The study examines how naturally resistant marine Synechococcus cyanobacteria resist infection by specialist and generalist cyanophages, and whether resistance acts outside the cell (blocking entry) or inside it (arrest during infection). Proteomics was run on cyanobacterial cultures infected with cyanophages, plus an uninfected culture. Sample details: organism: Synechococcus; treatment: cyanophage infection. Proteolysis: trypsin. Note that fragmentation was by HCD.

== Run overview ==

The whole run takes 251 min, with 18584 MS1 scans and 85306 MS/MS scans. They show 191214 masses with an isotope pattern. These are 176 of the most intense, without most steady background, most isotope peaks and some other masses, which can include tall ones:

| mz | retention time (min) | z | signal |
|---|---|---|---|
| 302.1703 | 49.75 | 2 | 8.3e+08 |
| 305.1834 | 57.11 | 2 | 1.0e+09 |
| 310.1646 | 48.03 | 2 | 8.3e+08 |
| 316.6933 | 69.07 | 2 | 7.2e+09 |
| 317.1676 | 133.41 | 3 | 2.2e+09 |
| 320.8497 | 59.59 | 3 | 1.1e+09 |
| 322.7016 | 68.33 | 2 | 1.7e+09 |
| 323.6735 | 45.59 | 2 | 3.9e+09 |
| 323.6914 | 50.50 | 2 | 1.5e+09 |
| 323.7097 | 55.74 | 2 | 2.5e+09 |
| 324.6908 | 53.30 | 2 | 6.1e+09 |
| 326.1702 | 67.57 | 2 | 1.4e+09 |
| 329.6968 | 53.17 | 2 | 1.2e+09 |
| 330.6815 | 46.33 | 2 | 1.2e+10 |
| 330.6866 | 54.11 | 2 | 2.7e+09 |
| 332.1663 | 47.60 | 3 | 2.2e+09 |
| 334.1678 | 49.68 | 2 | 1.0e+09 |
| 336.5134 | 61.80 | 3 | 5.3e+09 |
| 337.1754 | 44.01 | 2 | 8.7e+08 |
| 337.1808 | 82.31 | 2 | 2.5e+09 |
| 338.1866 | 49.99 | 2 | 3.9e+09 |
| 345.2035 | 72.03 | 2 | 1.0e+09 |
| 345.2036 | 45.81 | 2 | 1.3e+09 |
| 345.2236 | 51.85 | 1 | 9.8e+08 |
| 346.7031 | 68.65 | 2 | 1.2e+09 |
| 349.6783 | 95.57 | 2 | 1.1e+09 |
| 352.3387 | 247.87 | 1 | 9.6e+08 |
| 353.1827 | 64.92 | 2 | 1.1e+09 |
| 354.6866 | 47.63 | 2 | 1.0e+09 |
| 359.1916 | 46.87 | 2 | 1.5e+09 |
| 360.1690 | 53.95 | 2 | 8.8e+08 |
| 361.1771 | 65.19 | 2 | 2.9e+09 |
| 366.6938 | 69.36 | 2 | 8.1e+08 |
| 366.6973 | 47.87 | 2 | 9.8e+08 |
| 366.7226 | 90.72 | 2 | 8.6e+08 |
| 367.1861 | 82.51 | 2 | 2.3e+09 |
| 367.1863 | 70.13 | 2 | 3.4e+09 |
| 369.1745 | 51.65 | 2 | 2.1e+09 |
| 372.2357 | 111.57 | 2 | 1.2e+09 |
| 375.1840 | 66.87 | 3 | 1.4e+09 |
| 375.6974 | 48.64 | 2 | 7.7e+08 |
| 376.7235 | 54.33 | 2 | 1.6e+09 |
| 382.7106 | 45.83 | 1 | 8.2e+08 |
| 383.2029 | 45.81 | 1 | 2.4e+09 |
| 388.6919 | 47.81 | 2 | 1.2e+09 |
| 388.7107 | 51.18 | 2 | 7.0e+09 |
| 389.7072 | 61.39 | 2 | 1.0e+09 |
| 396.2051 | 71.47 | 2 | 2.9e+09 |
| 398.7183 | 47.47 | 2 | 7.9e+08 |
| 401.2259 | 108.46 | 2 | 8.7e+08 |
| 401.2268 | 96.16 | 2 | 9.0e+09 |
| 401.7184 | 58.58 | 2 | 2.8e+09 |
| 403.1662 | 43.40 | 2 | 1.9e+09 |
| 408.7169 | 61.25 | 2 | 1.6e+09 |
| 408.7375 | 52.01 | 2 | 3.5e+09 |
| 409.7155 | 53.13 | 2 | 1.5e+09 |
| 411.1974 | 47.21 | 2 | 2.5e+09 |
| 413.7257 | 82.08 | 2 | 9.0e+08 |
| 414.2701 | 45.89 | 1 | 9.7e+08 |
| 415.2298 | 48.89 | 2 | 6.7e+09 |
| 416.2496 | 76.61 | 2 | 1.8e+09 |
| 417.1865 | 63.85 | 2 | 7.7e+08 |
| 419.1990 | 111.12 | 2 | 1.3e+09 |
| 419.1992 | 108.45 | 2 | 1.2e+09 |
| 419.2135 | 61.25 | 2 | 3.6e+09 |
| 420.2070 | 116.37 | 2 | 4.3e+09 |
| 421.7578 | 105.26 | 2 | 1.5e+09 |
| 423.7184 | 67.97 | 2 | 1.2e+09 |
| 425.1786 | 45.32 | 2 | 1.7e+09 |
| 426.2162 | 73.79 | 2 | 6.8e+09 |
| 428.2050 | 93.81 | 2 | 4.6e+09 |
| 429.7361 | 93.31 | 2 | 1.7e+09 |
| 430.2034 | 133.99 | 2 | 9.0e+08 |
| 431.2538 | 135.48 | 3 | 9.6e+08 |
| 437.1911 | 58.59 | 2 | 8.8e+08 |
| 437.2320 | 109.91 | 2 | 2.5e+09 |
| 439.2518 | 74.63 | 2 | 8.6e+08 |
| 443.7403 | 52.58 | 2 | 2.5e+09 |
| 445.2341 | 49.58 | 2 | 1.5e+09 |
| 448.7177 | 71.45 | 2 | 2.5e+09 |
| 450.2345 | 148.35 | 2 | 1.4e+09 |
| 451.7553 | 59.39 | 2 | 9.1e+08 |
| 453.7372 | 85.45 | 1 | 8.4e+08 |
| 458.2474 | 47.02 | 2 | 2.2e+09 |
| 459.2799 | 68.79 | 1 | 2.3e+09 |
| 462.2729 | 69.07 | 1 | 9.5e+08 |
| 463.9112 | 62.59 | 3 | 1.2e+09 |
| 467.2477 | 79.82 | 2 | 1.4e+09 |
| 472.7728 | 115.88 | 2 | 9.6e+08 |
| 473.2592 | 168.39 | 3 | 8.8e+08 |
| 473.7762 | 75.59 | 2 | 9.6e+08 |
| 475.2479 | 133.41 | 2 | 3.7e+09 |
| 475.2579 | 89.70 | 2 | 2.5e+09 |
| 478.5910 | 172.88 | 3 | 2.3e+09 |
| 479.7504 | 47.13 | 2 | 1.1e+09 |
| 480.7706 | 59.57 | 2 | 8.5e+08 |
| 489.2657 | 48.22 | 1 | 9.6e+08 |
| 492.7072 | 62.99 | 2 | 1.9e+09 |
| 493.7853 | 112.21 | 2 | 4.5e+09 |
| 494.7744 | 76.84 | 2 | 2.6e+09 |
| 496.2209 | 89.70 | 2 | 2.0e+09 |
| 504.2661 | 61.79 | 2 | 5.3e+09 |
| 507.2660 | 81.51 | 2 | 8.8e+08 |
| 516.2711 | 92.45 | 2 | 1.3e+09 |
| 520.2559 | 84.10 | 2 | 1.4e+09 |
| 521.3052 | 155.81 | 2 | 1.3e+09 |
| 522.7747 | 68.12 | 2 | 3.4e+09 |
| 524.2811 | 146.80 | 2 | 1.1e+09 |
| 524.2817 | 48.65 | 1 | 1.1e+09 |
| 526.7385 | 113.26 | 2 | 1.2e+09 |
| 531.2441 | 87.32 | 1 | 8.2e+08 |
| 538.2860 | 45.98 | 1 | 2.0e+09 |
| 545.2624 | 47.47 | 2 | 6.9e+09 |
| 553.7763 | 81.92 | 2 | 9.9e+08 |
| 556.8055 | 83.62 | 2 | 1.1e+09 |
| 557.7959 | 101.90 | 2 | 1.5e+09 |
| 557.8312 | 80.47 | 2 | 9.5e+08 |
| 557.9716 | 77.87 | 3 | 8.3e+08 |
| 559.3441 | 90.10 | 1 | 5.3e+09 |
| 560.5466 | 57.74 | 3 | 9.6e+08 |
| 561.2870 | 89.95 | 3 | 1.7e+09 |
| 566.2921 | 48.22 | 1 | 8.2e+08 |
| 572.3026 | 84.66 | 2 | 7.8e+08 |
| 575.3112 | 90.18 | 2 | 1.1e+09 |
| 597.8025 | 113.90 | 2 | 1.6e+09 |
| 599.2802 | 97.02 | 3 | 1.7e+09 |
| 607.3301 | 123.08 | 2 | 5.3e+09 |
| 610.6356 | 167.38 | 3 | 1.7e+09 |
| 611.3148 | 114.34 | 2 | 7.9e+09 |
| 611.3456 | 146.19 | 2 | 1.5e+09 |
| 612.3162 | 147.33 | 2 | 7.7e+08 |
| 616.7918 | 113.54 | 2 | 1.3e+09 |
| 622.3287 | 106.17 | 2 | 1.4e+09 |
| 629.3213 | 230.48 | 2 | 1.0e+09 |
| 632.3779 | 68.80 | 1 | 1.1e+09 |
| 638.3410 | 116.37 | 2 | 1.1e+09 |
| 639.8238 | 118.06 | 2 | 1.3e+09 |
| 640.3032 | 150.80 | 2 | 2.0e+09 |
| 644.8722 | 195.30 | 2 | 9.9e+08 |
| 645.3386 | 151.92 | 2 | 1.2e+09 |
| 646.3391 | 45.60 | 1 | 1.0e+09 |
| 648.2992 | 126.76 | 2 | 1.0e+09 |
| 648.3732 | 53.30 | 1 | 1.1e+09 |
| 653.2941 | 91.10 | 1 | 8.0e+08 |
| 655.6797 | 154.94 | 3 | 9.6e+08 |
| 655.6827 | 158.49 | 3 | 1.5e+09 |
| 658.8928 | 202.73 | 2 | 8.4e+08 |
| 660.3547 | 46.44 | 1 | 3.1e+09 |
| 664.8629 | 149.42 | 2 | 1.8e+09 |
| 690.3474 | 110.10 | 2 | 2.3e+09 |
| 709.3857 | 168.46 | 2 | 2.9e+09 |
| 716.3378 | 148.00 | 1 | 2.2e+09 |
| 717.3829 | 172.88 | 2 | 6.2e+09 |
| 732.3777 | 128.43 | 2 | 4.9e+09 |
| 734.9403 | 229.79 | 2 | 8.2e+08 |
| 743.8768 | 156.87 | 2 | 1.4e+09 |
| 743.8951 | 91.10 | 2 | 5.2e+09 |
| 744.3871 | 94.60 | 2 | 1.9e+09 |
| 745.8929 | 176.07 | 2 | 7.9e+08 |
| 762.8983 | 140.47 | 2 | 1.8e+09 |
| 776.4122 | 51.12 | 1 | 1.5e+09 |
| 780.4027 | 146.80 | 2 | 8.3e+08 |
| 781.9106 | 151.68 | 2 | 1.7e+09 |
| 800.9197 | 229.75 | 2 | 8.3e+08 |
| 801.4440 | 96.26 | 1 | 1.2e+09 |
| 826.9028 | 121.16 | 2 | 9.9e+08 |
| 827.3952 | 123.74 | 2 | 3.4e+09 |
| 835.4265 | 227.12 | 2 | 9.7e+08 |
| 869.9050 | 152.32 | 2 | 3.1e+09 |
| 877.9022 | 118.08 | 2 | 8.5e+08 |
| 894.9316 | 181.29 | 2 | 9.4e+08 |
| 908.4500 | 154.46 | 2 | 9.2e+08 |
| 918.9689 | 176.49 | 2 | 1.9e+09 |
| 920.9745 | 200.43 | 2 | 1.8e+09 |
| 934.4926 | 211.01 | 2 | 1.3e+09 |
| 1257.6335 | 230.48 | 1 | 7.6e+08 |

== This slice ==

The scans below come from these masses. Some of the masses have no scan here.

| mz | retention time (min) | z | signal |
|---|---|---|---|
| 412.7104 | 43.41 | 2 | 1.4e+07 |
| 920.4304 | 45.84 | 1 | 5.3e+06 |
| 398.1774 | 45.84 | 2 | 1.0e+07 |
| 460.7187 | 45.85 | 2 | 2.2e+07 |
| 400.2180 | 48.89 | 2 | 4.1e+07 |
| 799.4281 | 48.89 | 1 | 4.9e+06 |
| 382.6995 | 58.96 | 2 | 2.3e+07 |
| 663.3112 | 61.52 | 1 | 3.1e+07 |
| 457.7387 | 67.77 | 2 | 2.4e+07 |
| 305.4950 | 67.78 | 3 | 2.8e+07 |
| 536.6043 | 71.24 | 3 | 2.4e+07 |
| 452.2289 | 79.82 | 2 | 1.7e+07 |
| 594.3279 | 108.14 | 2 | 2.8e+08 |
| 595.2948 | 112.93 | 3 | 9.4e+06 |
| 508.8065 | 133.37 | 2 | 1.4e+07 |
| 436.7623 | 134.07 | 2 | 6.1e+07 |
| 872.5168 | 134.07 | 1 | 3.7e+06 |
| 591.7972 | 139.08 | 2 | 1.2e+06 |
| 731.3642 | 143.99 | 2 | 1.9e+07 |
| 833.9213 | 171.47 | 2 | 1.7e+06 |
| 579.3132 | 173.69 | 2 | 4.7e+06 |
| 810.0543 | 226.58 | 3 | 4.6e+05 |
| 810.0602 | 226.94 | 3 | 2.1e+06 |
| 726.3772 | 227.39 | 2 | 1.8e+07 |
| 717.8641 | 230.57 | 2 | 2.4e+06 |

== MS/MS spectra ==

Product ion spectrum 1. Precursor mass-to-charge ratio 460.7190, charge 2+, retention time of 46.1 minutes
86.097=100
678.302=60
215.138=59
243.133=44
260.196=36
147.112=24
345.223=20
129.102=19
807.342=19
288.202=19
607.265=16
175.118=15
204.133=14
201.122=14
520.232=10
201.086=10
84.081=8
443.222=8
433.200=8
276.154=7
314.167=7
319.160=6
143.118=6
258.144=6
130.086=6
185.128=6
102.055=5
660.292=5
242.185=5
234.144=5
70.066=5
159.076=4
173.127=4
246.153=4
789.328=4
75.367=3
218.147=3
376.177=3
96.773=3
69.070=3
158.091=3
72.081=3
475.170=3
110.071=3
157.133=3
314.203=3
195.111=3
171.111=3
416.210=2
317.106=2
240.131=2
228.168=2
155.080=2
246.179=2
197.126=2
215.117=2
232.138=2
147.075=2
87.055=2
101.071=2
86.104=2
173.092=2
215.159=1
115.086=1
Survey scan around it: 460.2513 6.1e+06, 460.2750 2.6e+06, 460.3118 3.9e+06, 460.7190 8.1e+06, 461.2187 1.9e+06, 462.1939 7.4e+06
Annotation: 147.112: y1+, 204.133: y2+, 319.160: y3+, 376.177: y4+, 433.200: y5+, 520.232: y6+, 607.265: y7+, 678.302: y8+, 807.342: y9+, 243.133: b2+, 314.167: b3+, 129.102: y1-H2O+, 130.086: y1-NH3+, 660.292: y8-H2O+, 789.328: y9-H2O+, 215.138: a2+, 159.076: int AS, 173.092: int EA-CO, 201.086: int EA, 317.106: int SGGD, 84.081: K-NH3 immonium, 86.097: L/I immonium, 102.055: E immonium
Leading candidate: IEASSGGDGK
Estimated confidence: confident

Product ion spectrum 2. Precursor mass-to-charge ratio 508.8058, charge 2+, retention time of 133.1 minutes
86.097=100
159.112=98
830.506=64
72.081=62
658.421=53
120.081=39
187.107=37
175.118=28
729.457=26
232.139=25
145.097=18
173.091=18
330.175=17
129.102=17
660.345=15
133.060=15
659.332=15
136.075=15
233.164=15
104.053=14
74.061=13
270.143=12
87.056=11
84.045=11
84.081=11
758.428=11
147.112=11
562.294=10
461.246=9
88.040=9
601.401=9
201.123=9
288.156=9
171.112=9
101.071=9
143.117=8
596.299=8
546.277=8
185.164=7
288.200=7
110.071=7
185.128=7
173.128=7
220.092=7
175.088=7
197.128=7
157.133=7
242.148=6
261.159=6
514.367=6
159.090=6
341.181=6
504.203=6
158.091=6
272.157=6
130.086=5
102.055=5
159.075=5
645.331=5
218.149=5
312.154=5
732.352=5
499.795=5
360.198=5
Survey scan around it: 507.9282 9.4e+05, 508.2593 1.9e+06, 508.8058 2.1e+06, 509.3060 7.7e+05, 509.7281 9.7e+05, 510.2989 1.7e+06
Annotation: 175.118: y1+, 288.200: y2+, 514.367: y4+, 601.401: y5+, 658.421: y6+, 729.457: y7+, 830.506: y8+, 187.107: b2+, 288.156: b3+, 158.091: y1-NH3+, 270.143: b3-H2O+, 341.181: b4-H2O+, 159.112: a2+, 499.795: p-H2O++, 145.097: int TA-CO, 173.091: int TA, 173.128: int VT-CO, 201.123: int VT, 272.157: int VTA, 72.081: V immonium, 74.061: T immonium, 86.097: L/I immonium
Leading candidate: SVTAGSILIR
Estimated confidence: confident

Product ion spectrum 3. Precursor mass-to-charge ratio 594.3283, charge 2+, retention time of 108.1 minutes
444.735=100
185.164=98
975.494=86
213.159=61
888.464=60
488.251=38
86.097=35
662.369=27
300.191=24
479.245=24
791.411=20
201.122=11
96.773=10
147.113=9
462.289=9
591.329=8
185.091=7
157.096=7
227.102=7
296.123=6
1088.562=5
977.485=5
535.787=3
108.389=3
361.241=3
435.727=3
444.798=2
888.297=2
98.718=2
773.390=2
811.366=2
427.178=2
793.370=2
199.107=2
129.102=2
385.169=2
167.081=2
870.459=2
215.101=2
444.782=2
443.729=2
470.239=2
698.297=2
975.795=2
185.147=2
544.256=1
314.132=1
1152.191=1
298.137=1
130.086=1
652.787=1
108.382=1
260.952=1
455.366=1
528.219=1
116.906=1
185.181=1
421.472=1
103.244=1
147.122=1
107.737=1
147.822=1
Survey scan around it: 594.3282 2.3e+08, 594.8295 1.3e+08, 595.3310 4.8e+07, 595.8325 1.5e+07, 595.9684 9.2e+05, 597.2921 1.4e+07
Annotation: 147.113: y1+, 361.241: y3+, 462.289: y4+, 591.329: y5+, 662.369: y6+, 791.411: y7+, 888.464: y8+, 444.735: y8++, 975.494: y9+, 488.251: y9++, 213.159: b2+, 300.191: b3+, 129.102: y1-H2O+, 130.086: y1-NH3+, 870.459: y8-H2O+, 435.727: y8-H2O++, 479.245: y9-H2O++, 535.787: y10-H2O++, 185.164: a2+, 157.096: int SP-CO, 167.081: int SP-H2O, 185.091: int SP, 199.107: int PE-CO, 201.122: int LS, 227.102: int PE, 296.123: int SPE-H2O, 298.137: int PEA, 314.132: int SPE, 385.169: int SPEA, 427.178: int PEAE, 86.097: L/I immonium
Leading candidate: VLSPEAETTLK
Estimated confidence: confident

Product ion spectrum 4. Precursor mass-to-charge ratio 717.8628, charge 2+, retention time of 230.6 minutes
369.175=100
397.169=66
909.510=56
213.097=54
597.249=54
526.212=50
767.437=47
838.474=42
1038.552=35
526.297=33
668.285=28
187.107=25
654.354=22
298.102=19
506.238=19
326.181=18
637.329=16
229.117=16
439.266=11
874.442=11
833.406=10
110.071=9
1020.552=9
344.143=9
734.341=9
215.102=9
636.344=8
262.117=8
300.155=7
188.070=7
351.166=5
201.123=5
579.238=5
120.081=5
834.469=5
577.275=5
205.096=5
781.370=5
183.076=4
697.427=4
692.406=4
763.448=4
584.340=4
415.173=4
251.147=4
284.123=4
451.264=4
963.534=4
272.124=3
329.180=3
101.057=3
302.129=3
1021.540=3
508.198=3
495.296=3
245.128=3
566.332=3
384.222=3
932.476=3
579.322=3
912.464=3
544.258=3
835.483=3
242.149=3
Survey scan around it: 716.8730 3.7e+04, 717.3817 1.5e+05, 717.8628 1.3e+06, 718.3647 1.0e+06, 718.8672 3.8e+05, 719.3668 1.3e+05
Annotation: 213.097: y2+, 326.181: y3+, 439.266: y4+, 526.297: y5+, 654.354: y6+, 767.437: y7+, 384.222: y7++, 838.474: y8+, 909.510: y9+, 1038.552: y10+, 183.076: b2+, 298.102: b3+, 397.169: b4+, 526.212: b5+, 597.249: b6+, 668.285: b7+, 781.370: b8+, 636.344: y6-H2O+, 637.329: y6-NH3+, 508.198: b5-H2O+, 579.238: b6-H2O+, 369.175: a4+, 187.107: int DV-CO, 201.123: int SL, 215.102: int DV, 229.117: int VE, 242.149: int LQ, 251.147: int IH, 272.124: int EAA, 300.155: int VEA, 329.180: int LQS, 344.143: int DVE, 451.264: int SLIH, 110.071: H immonium
Leading candidate: (pyro)-QADVEAALQSLIHG
Estimated confidence: confident

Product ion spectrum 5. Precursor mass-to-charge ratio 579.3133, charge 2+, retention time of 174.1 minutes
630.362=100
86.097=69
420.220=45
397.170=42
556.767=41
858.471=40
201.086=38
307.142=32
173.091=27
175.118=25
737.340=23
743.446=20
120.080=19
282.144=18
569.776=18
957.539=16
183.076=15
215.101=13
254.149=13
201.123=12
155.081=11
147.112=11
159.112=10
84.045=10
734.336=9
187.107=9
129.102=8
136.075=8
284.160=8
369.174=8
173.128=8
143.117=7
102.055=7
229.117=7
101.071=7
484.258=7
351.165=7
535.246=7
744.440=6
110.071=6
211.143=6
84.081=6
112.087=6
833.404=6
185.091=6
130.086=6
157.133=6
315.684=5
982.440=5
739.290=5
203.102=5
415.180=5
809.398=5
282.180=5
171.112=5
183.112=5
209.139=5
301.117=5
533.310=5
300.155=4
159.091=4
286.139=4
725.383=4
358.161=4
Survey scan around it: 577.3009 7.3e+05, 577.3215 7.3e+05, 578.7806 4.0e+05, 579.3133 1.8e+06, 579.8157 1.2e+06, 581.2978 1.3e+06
Annotation: 147.112: y1+, 307.142: y2+, 533.310: y4+, 630.362: y5+, 315.684: y5++, 743.446: y6+, 858.471: y7+, 957.539: y8+, 201.086: b2+, 300.155: b3+, 415.180: b4+, 129.102: y1-H2O+, 130.086: y1-NH3+, 183.076: b2-H2O+, 282.144: b3-H2O+, 397.170: b4-H2O+, 102.055: a1+, 173.091: a2+, 143.117: int AV-CO, 171.112: int AV, 187.107: int VD-CO, 201.123: int DL-CO, 211.143: int LP, 215.101: int VD, 229.117: int DL, 286.139: int AVD, 484.258: int PLLC(cam), 84.045: E-H2O immonium, 84.081: K-NH3 immonium, 86.097: L/I immonium
Leading candidate: EAVDLPLLC(cam)K
Estimated confidence: confident

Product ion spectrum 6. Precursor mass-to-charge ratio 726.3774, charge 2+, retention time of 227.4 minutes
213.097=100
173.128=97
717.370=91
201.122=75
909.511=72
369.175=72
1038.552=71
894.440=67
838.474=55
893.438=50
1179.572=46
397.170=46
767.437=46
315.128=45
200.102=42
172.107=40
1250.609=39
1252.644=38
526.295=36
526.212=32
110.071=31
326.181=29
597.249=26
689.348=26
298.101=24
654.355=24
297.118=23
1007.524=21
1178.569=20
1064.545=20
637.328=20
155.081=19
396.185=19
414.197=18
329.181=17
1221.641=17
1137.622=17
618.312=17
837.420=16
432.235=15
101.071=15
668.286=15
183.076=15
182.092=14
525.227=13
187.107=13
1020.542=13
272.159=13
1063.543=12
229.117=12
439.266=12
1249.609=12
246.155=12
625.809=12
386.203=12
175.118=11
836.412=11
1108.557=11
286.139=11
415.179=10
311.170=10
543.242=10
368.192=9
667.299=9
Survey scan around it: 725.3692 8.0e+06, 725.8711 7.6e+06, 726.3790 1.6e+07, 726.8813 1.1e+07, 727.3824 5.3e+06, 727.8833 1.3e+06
Against scan 4, this peptide measures about 17.03 Da heavier. The peaks in common include scan 4's y3+, y4+, y5+, y6+, y7+, y8+, y9+ and y10+. Shifted by that mass: that scan's b2+ to 200.102, b3+ to 315.128, b4+ to 414.197, b5+ to 543.242.
Annotation: 213.097: y2+, 326.181: y3+, 439.266: y4+, 526.295: y5+, 654.355: y6+, 767.437: y7+, 838.474: y8+, 909.511: y9+, 1038.552: y10+, 1137.622: y11+, 1252.644: y12+, 200.102: b2+, 315.128: b3+, 414.197: b4+, 543.242: b5+, 637.328: y6-NH3+, 1020.542: y10-H2O+, 618.312: y12-NH3++, 182.092: b2-H2O+, 183.076: b2-NH3+, 297.118: b3-H2O+, 298.101: b3-NH3+, 396.185: b4-H2O+, 397.170: b4-NH3+, 525.227: b5-H2O+, 526.212: b5-NH3+, 597.249: b6-NH3+, 667.299: b7-H2O+, 668.286: b7-NH3+, 1108.557: b11-H2O+, 1221.641: b12-H2O+, 101.071: a1+, 172.107: a2+, 386.203: a4+, 717.370: p-H2O++, 173.128: int SL-CO, 201.122: int SL, 229.117: int VE, 286.139: int ADV, 311.170: int LQS-H2O, 329.181: int LQS, 415.179: int ADVE, 110.071: H immonium
Leading candidate: QADVEAALQSLIHG
Estimated confidence: confident

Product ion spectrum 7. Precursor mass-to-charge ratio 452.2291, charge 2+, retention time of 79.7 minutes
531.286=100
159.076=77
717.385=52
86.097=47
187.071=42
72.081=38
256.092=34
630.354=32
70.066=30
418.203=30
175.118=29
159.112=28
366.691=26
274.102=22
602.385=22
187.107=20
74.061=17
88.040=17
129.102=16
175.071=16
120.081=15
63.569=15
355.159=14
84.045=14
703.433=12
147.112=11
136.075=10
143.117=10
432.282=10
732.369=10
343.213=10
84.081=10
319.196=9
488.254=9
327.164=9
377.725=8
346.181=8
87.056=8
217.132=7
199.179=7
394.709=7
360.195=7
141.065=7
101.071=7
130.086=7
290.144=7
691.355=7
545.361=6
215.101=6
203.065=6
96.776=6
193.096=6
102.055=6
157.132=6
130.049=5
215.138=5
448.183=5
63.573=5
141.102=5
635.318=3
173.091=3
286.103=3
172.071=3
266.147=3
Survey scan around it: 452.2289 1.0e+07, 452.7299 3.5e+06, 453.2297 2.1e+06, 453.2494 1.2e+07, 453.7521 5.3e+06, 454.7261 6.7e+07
Annotation: 175.118: y1+, 290.144: y2+, 418.203: y3+, 531.286: y4+, 266.147: y4++, 630.354: y5+, 717.385: y6+, 187.071: b2+, 274.102: b3+, 256.092: b3-H2O+, 355.159: b4-H2O+, 88.040: a1+, 159.076: a2+, 159.112: int SV-CO, 187.107: int SV, 72.081: V immonium, 84.045: Q-NH3 immonium, 86.097: L/I immonium, 101.071: Q immonium
Leading candidate: DASVLQDR
Estimated confidence: confident

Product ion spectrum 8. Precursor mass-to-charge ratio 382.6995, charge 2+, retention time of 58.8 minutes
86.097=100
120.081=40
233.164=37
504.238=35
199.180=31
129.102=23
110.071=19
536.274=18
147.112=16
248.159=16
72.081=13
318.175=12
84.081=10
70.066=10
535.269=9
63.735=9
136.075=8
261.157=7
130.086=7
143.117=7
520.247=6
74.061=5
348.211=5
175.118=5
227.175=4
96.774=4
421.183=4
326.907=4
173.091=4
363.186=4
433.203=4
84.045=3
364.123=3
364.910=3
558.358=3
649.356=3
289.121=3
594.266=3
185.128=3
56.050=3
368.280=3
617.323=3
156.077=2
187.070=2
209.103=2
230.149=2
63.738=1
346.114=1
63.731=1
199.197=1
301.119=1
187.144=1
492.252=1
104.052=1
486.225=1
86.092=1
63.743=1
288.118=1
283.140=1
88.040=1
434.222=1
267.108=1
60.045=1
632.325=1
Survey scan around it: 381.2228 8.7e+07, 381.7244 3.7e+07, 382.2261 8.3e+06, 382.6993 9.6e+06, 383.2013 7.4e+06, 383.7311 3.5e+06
Annotation: 147.112: y1+, 318.175: y3+, 433.203: y4+, 617.323: y6+, 261.157: b2+, 504.238: b5+, 129.102: y1-H2O+, 130.086: y1-NH3+, 486.225: b5-H2O+, 233.164: a2+, 185.128: int IA, 187.070: int AD, 84.081: K-NH3 immonium, 86.097: L/I immonium, 88.040: D immonium, 120.081: F immonium
Leading candidate: FIADGNK
Estimated confidence: confident

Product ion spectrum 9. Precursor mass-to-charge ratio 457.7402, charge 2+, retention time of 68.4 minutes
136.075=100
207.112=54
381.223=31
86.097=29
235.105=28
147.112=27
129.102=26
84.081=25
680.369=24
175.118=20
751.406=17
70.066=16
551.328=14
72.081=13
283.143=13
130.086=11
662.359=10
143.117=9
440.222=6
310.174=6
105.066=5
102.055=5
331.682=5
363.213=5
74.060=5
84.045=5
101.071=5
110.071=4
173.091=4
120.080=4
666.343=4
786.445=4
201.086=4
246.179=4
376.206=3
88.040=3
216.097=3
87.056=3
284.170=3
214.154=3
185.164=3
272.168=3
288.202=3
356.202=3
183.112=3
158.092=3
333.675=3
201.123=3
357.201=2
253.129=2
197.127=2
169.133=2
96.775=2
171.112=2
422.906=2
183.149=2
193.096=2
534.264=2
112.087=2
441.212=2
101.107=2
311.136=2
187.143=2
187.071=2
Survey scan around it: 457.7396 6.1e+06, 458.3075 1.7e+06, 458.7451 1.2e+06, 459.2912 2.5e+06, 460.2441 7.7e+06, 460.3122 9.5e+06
Annotation: 147.112: y1+, 284.170: y2+, 381.223: y3+, 551.328: y5+, 680.369: y6+, 751.406: y7+, 376.206: y7++, 235.105: b2+, 129.102: y1-H2O+, 130.086: y1-NH3+, 363.213: y3-H2O+, 662.359: y6-H2O+, 331.682: y6-H2O++, 207.112: a2+, 143.117: int GL-CO, 171.112: int GL, 173.091: int AE-CO, 187.071: int EG, 201.086: int AE, 70.066: P immonium, 84.045: E-H2O immonium, 84.081: K-NH3 immonium, 86.097: L/I immonium, 101.107: K immonium, 102.055: E immonium, 110.071: H immonium, 136.075: Y immonium
Leading candidate: YAEGLPHK
Estimated confidence: confident

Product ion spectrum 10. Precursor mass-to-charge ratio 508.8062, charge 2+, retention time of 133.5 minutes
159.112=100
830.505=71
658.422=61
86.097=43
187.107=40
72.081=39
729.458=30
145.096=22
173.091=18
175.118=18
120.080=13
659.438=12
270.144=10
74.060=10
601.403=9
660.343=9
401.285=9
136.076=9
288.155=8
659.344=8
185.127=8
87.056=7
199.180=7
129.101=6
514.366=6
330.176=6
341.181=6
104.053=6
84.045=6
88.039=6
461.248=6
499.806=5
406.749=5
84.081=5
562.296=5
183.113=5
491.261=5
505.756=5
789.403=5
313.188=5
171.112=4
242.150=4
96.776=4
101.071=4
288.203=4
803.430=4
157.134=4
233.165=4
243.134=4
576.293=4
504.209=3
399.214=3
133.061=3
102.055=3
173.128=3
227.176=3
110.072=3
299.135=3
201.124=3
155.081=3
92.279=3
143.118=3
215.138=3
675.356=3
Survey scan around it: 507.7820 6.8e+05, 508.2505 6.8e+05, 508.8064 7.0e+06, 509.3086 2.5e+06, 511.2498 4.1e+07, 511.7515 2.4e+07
Same precursor as scan 2 and at about the same time. Shared peaks include that scan's b3+, y1+, y2+, y4+, y5+, y6+, y7+ and y8+.
Annotation: 175.118: y1+, 288.203: y2+, 401.285: y3+, 514.366: y4+, 601.403: y5+, 658.422: y6+, 729.458: y7+, 830.505: y8+, 187.107: b2+, 288.155: b3+, 406.749: y8-H2O++, 270.144: b3-H2O+, 341.181: b4-H2O+, 159.112: a2+, 499.806: p-H2O++, 145.096: int TA-CO, 155.081: int TA-H2O, 173.091: int TA, 173.128: int VT-CO, 183.113: int VT-H2O, 199.180: int IL-CO, 201.124: int VT, 227.176: int IL, 72.081: V immonium, 74.060: T immonium, 86.097: L/I immonium
Leading candidate: SVTAGSILIR
Estimated confidence: confident

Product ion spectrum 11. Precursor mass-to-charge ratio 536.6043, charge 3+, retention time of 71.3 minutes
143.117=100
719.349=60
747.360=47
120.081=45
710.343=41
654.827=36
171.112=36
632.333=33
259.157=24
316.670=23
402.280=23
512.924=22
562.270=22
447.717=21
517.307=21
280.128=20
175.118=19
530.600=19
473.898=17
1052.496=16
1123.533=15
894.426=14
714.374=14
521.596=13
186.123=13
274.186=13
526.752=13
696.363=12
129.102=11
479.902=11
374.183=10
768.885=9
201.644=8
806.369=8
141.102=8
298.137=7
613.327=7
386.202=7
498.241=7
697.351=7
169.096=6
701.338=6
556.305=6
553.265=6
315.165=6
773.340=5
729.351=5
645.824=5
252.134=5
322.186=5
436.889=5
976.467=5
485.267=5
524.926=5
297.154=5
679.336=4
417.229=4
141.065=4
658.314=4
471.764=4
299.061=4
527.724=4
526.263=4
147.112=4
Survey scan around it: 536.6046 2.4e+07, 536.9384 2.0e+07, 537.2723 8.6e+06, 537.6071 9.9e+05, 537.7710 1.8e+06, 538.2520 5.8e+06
Annotation: 175.118: y1+, 274.186: y2+, 402.280: y3+, 201.644: y3++, 517.307: y4+, 259.157: y4++, 632.333: y5+, 316.670: y5++, 747.360: y6+, 374.183: y6++, 894.426: y7+, 447.717: y7++, 498.241: y8++, 1052.496: y9+, 526.752: y9++, 1123.533: y10+, 562.270: y10++, 654.827: y11++, 436.889: y11+++, 719.349: y12++, 479.902: y12+++, 768.885: y13++, 512.924: y13+++, 171.112: b2+, 485.267: b4+, 556.305: b5+, 613.327: b6+, 714.374: b7+, 976.467: b9+, 729.351: y6-H2O+, 553.265: y10-H2O++, 645.824: y11-H2O++, 710.343: y12-H2O++, 696.363: b7-H2O+, 697.351: b7-NH3+, 143.117: a2+, 530.600: p-H2O+++, 297.154: int EK(cam)-H2O, 315.165: int EK(cam), 386.202: int EK(cam)A, 120.081: F immonium
Leading candidate: AVEK(cam)AGTFDDDKVR
Estimated confidence: leaning

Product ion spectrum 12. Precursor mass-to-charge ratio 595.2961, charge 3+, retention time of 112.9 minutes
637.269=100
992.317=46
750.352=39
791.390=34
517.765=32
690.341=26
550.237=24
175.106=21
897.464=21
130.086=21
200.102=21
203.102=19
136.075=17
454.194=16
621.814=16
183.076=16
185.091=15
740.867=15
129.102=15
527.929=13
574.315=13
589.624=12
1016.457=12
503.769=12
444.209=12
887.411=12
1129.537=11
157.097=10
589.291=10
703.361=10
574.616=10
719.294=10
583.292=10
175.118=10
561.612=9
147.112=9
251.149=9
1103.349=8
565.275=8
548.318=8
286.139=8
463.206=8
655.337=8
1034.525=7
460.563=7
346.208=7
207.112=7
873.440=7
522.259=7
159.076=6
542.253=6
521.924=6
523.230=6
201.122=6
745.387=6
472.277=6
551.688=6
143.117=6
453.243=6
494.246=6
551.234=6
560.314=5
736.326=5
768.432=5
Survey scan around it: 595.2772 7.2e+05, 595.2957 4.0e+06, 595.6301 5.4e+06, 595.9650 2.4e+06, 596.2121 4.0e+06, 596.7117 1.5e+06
Annotation: 175.118: y1+, 463.206: y4+, 550.237: y5+, 637.269: y6+, 750.352: y7+, 887.411: y8+, 444.209: y8++, 1016.457: y9+, 1129.537: y10+, 565.275: y10++, 621.814: y11++, 690.341: y12++, 740.867: y13++, 494.246: y13+++, 791.390: y14++, 527.929: y14+++, 561.612: y15+++, 203.102: b2+, 542.253: b5+, 655.337: b6+, 897.464: b8+, 1034.525: b9+, 517.765: b9++, 185.091: b2-H2O+, 286.139: b3-H2O+, 175.106: a2+, 589.291: p-H2O+++, 589.624: p-NH3+++, 159.076: int SA, 201.122: int LS, 251.149: int HL, 453.243: int TTHL
Leading candidate: TTTTHLIEHLSSAC(cam)GR
Estimated confidence: confident

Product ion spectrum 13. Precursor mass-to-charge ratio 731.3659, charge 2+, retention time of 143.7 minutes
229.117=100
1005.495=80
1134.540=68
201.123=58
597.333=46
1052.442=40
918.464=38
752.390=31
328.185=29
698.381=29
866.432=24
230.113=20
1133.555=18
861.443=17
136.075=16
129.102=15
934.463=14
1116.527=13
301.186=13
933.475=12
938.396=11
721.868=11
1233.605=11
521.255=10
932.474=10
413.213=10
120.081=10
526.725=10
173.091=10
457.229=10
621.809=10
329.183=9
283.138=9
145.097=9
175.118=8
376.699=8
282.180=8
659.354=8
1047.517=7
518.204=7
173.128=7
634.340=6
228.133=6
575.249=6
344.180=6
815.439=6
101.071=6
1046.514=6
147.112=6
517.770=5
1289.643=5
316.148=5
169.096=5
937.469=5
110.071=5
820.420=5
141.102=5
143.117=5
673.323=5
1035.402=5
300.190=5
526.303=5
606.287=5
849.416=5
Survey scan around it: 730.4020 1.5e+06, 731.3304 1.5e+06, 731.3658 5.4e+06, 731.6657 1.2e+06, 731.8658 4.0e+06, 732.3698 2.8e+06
Annotation: 147.112: y1+, 521.255: y5+, 634.340: y6+, 820.420: y7+, 934.463: y8+, 1005.495: y9+, 1133.555: y10+, 1289.643: y12+, 173.091: b2+, 230.113: b3+, 329.183: b4+, 129.102: y1-H2O+, 1116.527: y10-NH3+, 145.097: a2+, 301.186: a4+, 228.133: int AGV, 413.213: int VQAN, 101.071: Q immonium
Leading candidate: TAGVQANWLSASEK
Estimated confidence: confident

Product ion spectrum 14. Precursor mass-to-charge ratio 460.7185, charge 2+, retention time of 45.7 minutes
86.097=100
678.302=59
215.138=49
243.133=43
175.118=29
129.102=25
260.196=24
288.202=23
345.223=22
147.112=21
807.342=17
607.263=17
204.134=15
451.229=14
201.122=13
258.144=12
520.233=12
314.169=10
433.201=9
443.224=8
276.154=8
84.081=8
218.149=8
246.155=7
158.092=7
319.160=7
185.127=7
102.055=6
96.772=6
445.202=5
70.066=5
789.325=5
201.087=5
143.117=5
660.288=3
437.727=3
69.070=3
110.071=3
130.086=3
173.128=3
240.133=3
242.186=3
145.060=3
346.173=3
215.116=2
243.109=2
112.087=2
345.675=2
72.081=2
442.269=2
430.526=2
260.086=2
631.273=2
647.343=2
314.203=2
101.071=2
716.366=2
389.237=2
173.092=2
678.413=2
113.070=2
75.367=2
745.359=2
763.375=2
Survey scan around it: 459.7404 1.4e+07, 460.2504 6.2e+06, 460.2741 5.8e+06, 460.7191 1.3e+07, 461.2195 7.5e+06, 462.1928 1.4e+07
The same precursor as scan 1 and at about the same time. Shared peaks include scan 1's y1+, y2+, y3+, y5+, y6+, y7+, y8+ and y9+.
Annotation: 147.112: y1+, 204.134: y2+, 319.160: y3+, 433.201: y5+, 520.233: y6+, 607.263: y7+, 678.302: y8+, 807.342: y9+, 243.133: b2+, 314.169: b3+, 129.102: y1-H2O+, 130.086: y1-NH3+, 660.288: y8-H2O+, 215.138: a2+, 145.060: int SG, 173.092: int EA-CO, 201.087: int EA, 84.081: K-NH3 immonium, 86.097: L/I immonium, 102.055: E immonium
Leading candidate: IEASSGGDGK
Estimated confidence: confident

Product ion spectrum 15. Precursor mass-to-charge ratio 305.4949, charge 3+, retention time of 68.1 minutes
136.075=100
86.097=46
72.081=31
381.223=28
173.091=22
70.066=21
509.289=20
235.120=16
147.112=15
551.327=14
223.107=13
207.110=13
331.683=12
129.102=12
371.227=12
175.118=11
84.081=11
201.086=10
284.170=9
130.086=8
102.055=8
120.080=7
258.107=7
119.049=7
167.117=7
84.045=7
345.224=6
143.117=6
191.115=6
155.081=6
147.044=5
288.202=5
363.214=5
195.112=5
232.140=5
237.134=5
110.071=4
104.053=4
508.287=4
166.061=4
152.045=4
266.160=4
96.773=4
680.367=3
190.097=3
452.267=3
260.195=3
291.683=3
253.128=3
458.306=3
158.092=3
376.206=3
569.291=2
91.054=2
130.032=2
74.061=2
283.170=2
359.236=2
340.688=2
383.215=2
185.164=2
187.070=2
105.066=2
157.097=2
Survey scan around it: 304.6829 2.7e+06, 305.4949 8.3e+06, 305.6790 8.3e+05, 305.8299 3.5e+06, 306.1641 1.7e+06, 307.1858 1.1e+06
The same neutral mass as scan 9, at another charge and at about the same time. Recurring here: that scan's y1+, y2+, y3+, y5+, y6+ and y7++.
Annotation: 147.112: y1+, 74.061: y1++, 284.170: y2+, 381.223: y3+, 191.115: y3++, 551.327: y5+, 680.367: y6+, 340.688: y6++, 376.206: y7++, 129.102: y1-H2O+, 130.086: y1-NH3+, 266.160: y2-H2O+, 363.214: y3-H2O+, 331.683: y6-H2O++, 207.110: a2+, 173.091: int AE-CO, 187.070: int EG, 201.086: int AE, 235.120: int PH, 258.107: int AEG, 70.066: P immonium, 84.045: E-H2O immonium, 84.081: K-NH3 immonium, 86.097: L/I immonium, 102.055: E immonium, 110.071: H immonium, 136.075: Y immonium
Leading candidate: YAEGLPHK
Estimated confidence: confident

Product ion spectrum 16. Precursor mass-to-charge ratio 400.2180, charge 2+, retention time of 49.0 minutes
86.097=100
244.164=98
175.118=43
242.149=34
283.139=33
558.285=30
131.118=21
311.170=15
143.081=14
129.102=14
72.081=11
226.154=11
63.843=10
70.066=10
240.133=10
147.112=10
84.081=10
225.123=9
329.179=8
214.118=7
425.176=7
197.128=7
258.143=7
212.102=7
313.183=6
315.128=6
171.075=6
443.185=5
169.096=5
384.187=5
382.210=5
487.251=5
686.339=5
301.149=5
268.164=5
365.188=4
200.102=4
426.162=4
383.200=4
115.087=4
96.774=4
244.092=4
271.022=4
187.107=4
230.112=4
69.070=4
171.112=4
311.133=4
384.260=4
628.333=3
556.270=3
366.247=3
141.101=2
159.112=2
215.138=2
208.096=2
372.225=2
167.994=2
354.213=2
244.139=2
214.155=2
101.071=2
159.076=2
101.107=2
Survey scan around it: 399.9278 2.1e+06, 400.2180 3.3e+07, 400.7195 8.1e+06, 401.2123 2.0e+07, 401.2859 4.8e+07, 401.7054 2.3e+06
Annotation: 147.112: y1+, 244.164: y2+, 487.251: y5+, 558.285: y6+, 686.339: y7+, 242.149: b2+, 313.183: b3+, 556.270: b6+, 129.102: y1-H2O+, 226.154: y2-H2O+, 225.123: b2-NH3+, 214.155: a2+, 200.102: int QA, 244.092: int GAD, 315.128: int AGAD, 70.066: P immonium, 84.081: K-NH3 immonium, 86.097: L/I immonium, 101.071: Q immonium, 101.107: K immonium
Leading candidate: IQAGADPK
Estimated confidence: confident

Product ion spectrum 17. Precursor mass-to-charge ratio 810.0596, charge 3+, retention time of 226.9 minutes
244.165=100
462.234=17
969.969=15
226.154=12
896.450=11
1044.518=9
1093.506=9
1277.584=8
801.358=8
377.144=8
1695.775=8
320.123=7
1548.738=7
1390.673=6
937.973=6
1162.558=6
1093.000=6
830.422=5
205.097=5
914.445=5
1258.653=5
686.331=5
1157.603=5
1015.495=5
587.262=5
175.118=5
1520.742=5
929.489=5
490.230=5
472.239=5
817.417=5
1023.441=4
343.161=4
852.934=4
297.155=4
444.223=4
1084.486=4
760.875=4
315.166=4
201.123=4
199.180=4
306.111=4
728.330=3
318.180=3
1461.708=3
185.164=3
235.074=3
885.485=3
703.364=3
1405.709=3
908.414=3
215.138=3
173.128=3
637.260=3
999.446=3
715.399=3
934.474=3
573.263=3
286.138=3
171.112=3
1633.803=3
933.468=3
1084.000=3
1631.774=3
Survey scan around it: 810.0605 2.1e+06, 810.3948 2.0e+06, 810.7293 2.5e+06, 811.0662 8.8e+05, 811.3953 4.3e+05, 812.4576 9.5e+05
Annotation: 244.165: y2+, 715.399: y6+, 830.422: y7+, 929.489: y8+, 1044.518: y9+, 1157.603: y10+, 1258.653: y11+, 1405.709: y12+, 703.364: y12++, 1520.742: y13+, 760.875: y13++, 817.417: y14++, 852.934: y15++, 896.450: y16++, 969.969: y17++, 205.097: b2+, 320.123: b3+, 377.144: b4+, 490.230: b5+, 637.260: b6+, 908.414: b9+, 1023.441: b10+, 1093.000: b20++, 226.154: y2-H2O+, 937.973: y17-CH4SO++, 573.263: b6-CH4SO+, 1084.000: b20-H2O++, 1084.486: b20-NH3++, 462.234: a5+, 171.112: int GI, 215.138: int TL, 235.074: int M(ox)S, 286.138: int DGI, 306.111: int M(ox)SA, 343.161: int GDGI, 472.239: int DKVE, 1093.506: b20++ iso1
Leading candidate: FGDGIM(ox)SAIDFTLDVDKVEDPK
Estimated confidence: leaning
Lower-ranked matches: FGDGIM(ox)SAIDFTIDVDKVEDPK (doubtful)

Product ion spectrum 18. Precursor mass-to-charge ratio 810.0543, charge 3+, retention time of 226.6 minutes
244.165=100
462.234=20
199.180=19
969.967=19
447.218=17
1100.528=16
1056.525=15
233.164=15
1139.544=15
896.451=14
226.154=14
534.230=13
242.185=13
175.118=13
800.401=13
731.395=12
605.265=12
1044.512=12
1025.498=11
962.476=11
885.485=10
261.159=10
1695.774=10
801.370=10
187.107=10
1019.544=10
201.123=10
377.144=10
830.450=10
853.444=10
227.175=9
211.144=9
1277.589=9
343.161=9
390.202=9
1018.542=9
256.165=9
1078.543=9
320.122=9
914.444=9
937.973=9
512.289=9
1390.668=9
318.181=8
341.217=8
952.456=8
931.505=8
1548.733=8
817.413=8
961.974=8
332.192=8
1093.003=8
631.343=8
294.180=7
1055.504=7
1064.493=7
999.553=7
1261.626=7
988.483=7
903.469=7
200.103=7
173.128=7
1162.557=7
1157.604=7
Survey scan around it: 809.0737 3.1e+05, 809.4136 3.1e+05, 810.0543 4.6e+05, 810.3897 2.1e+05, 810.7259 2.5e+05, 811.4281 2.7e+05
Annotation: 244.165: y2+, 1044.512: y9+, 1157.604: y10+, 817.413: y14++, 896.451: y16++, 969.967: y17++, 320.122: b3+, 377.144: b4+, 1093.003: b20++, 226.154: y2-H2O+, 937.973: y17-CH4SO++, 343.161: int GDGI
Leading candidate: FGDGIM(ox)SAIDFTLDVDKVEDPK
Estimated confidence: tentative
Lower-ranked matches: FGDGIM(ox)SAIDFTIDVDKVEDPK (doubtful)

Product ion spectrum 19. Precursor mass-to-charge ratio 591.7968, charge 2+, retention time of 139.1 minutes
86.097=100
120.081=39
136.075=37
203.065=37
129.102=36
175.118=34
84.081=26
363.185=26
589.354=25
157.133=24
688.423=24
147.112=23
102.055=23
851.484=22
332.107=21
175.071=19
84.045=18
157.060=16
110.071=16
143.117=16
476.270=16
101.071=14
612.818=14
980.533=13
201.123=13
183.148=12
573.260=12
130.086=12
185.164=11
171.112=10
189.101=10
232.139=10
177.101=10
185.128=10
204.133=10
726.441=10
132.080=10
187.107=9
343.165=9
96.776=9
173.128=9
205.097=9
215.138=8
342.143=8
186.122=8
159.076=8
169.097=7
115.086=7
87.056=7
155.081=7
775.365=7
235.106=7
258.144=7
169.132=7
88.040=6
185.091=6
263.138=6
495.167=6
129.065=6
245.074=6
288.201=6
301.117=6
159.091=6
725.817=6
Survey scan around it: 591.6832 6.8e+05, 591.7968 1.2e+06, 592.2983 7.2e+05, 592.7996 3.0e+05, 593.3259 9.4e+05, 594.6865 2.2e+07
Annotation: 147.112: y1+, 363.185: y3+, 476.270: y4+, 589.354: y5+, 688.423: y6+, 851.484: y7+, 980.533: y8+, 203.065: b2+, 332.107: b3+, 495.167: b4+, 129.102: y1-H2O+, 130.086: y1-NH3+, 258.144: y2-H2O+, 175.071: a2+, 84.045: E-H2O immonium, 84.081: K-NH3 immonium, 86.097: L/I immonium, 88.040: D immonium, 102.055: E immonium, 136.075: Y immonium
Leading candidate: SDEYVLLSEK
Estimated confidence: confident

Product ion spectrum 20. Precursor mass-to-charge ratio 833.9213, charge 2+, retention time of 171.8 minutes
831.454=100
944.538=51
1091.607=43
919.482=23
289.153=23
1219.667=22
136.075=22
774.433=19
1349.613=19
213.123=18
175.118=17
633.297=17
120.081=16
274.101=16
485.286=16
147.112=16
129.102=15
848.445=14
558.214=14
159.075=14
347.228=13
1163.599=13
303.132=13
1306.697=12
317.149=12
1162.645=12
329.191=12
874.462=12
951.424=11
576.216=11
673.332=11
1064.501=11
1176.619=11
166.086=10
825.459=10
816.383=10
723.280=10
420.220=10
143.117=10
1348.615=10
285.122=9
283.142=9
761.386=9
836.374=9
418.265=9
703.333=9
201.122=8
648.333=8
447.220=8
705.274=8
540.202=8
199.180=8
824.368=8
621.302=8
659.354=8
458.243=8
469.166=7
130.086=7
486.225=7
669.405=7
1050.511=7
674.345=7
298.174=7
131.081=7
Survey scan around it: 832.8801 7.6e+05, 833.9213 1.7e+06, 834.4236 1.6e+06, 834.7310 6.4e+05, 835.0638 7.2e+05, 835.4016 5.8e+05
Annotation: 147.112: y1+, 347.228: y3+, 418.265: y4+, 774.433: y8+, 831.454: y9+, 944.538: y10+, 1091.607: y11+, 1162.645: y12+, 1219.667: y13+, 1306.697: y14+, 159.075: b2+, 274.101: b3+, 836.374: b9+, 129.102: y1-H2O+, 130.086: y1-NH3+, 558.214: b7-H2O+, 705.274: b8-H2O+, 131.081: a2+, 201.122: int SL, 303.132: int SSGA, 120.081: F immonium
Leading candidate: SADSSGAFIGGGELASLK
Estimated confidence: fairly confident

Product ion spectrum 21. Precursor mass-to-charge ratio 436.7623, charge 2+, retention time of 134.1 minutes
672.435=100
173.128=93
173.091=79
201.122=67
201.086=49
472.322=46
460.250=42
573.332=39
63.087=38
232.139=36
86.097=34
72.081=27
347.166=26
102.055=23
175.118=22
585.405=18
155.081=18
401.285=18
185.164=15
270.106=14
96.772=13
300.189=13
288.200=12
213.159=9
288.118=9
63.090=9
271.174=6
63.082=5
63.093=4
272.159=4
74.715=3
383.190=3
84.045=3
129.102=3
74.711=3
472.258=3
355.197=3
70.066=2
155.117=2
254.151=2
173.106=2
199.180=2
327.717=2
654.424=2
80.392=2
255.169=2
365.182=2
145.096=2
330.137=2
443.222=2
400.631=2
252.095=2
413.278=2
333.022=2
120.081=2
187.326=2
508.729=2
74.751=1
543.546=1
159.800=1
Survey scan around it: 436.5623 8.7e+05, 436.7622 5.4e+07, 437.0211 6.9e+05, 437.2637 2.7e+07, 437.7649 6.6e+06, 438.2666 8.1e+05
Annotation: 175.118: y1+, 288.200: y2+, 401.285: y3+, 472.322: y4+, 585.405: y5+, 672.435: y6+, 201.086: b2+, 288.118: b3+, 271.174: y2-NH3+, 654.424: y6-H2O+, 327.717: y6-H2O++, 270.106: b3-H2O+, 383.190: b4-H2O+, 173.091: a2+, 173.128: int SL-CO, 201.122: int SL, 254.151: int SLA-H2O, 272.159: int SLA, 84.045: E-H2O immonium, 86.097: L/I immonium, 102.055: E immonium
Leading candidate: AESLALLR
Estimated confidence: confident

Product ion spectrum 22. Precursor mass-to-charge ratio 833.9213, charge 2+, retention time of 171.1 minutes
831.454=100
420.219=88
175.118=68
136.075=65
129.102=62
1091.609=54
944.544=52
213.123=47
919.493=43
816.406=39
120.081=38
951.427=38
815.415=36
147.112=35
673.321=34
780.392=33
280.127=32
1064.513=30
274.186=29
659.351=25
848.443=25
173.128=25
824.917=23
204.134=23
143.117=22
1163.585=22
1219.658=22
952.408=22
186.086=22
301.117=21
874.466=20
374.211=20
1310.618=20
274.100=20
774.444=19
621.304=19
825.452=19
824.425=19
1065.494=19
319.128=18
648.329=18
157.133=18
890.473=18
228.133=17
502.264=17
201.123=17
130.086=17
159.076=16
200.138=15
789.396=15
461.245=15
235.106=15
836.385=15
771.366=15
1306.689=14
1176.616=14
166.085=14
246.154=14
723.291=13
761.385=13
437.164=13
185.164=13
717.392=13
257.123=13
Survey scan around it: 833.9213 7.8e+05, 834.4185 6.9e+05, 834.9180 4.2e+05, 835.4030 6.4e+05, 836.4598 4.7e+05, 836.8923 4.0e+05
Same precursor as scan 20. Recurring here: that scan's b9+, y1+, y8+, y9+, y10+, y11+, y13+ and y14+.
Annotation: 147.112: y1+, 774.444: y8+, 831.454: y9+, 944.544: y10+, 1091.609: y11+, 1219.658: y13+, 1306.689: y14+, 159.076: b2+, 274.100: b3+, 723.291: b8+, 836.385: b9+, 129.102: y1-H2O+, 130.086: y1-NH3+, 824.917: p-H2O++, 228.133: int IGG, 120.081: F immonium
Leading candidate: SADSSGAFIGGGELASLK
Estimated confidence: fairly confident

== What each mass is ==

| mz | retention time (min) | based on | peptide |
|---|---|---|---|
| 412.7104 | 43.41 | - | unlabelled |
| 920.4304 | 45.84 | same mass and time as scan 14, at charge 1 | IEASSGGDGK |
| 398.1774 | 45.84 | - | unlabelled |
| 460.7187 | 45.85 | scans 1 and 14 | IEASSGGDGK |
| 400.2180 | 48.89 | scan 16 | IQAGADPK |
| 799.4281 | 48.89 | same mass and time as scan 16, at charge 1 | IQAGADPK |
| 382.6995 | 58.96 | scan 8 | FIADGNK |
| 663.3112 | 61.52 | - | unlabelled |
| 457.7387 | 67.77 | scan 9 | YAEGLPHK |
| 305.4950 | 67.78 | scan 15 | YAEGLPHK |
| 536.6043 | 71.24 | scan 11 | AVEK(cam)AGTFDDDKVR (uncertain) |
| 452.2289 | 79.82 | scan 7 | DASVLQDR |
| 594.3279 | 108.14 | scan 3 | VLSPEAETTLK |
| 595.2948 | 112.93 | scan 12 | TTTTHLIEHLSSAC(cam)GR |
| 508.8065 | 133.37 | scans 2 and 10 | SVTAGSILIR |
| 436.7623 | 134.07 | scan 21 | AESLALLR |
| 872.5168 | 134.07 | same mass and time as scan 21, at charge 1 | AESLALLR |
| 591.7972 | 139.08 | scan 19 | SDEYVLLSEK |
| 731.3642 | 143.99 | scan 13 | TAGVQANWLSASEK |
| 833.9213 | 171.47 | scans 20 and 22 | SADSSGAFIGGGELASLK |
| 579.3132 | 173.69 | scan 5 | EAVDLPLLC(cam)K |
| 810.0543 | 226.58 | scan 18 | FGDGIM(ox)SAIDFTLDVDKVEDPK (I or L uncertain) |
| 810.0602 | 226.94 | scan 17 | FGDGIM(ox)SAIDFTLDVDKVEDPK (I or L uncertain) |
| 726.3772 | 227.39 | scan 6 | QADVEAALQSLIHG |
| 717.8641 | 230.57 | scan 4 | (pyro)-QADVEAALQSLIHG |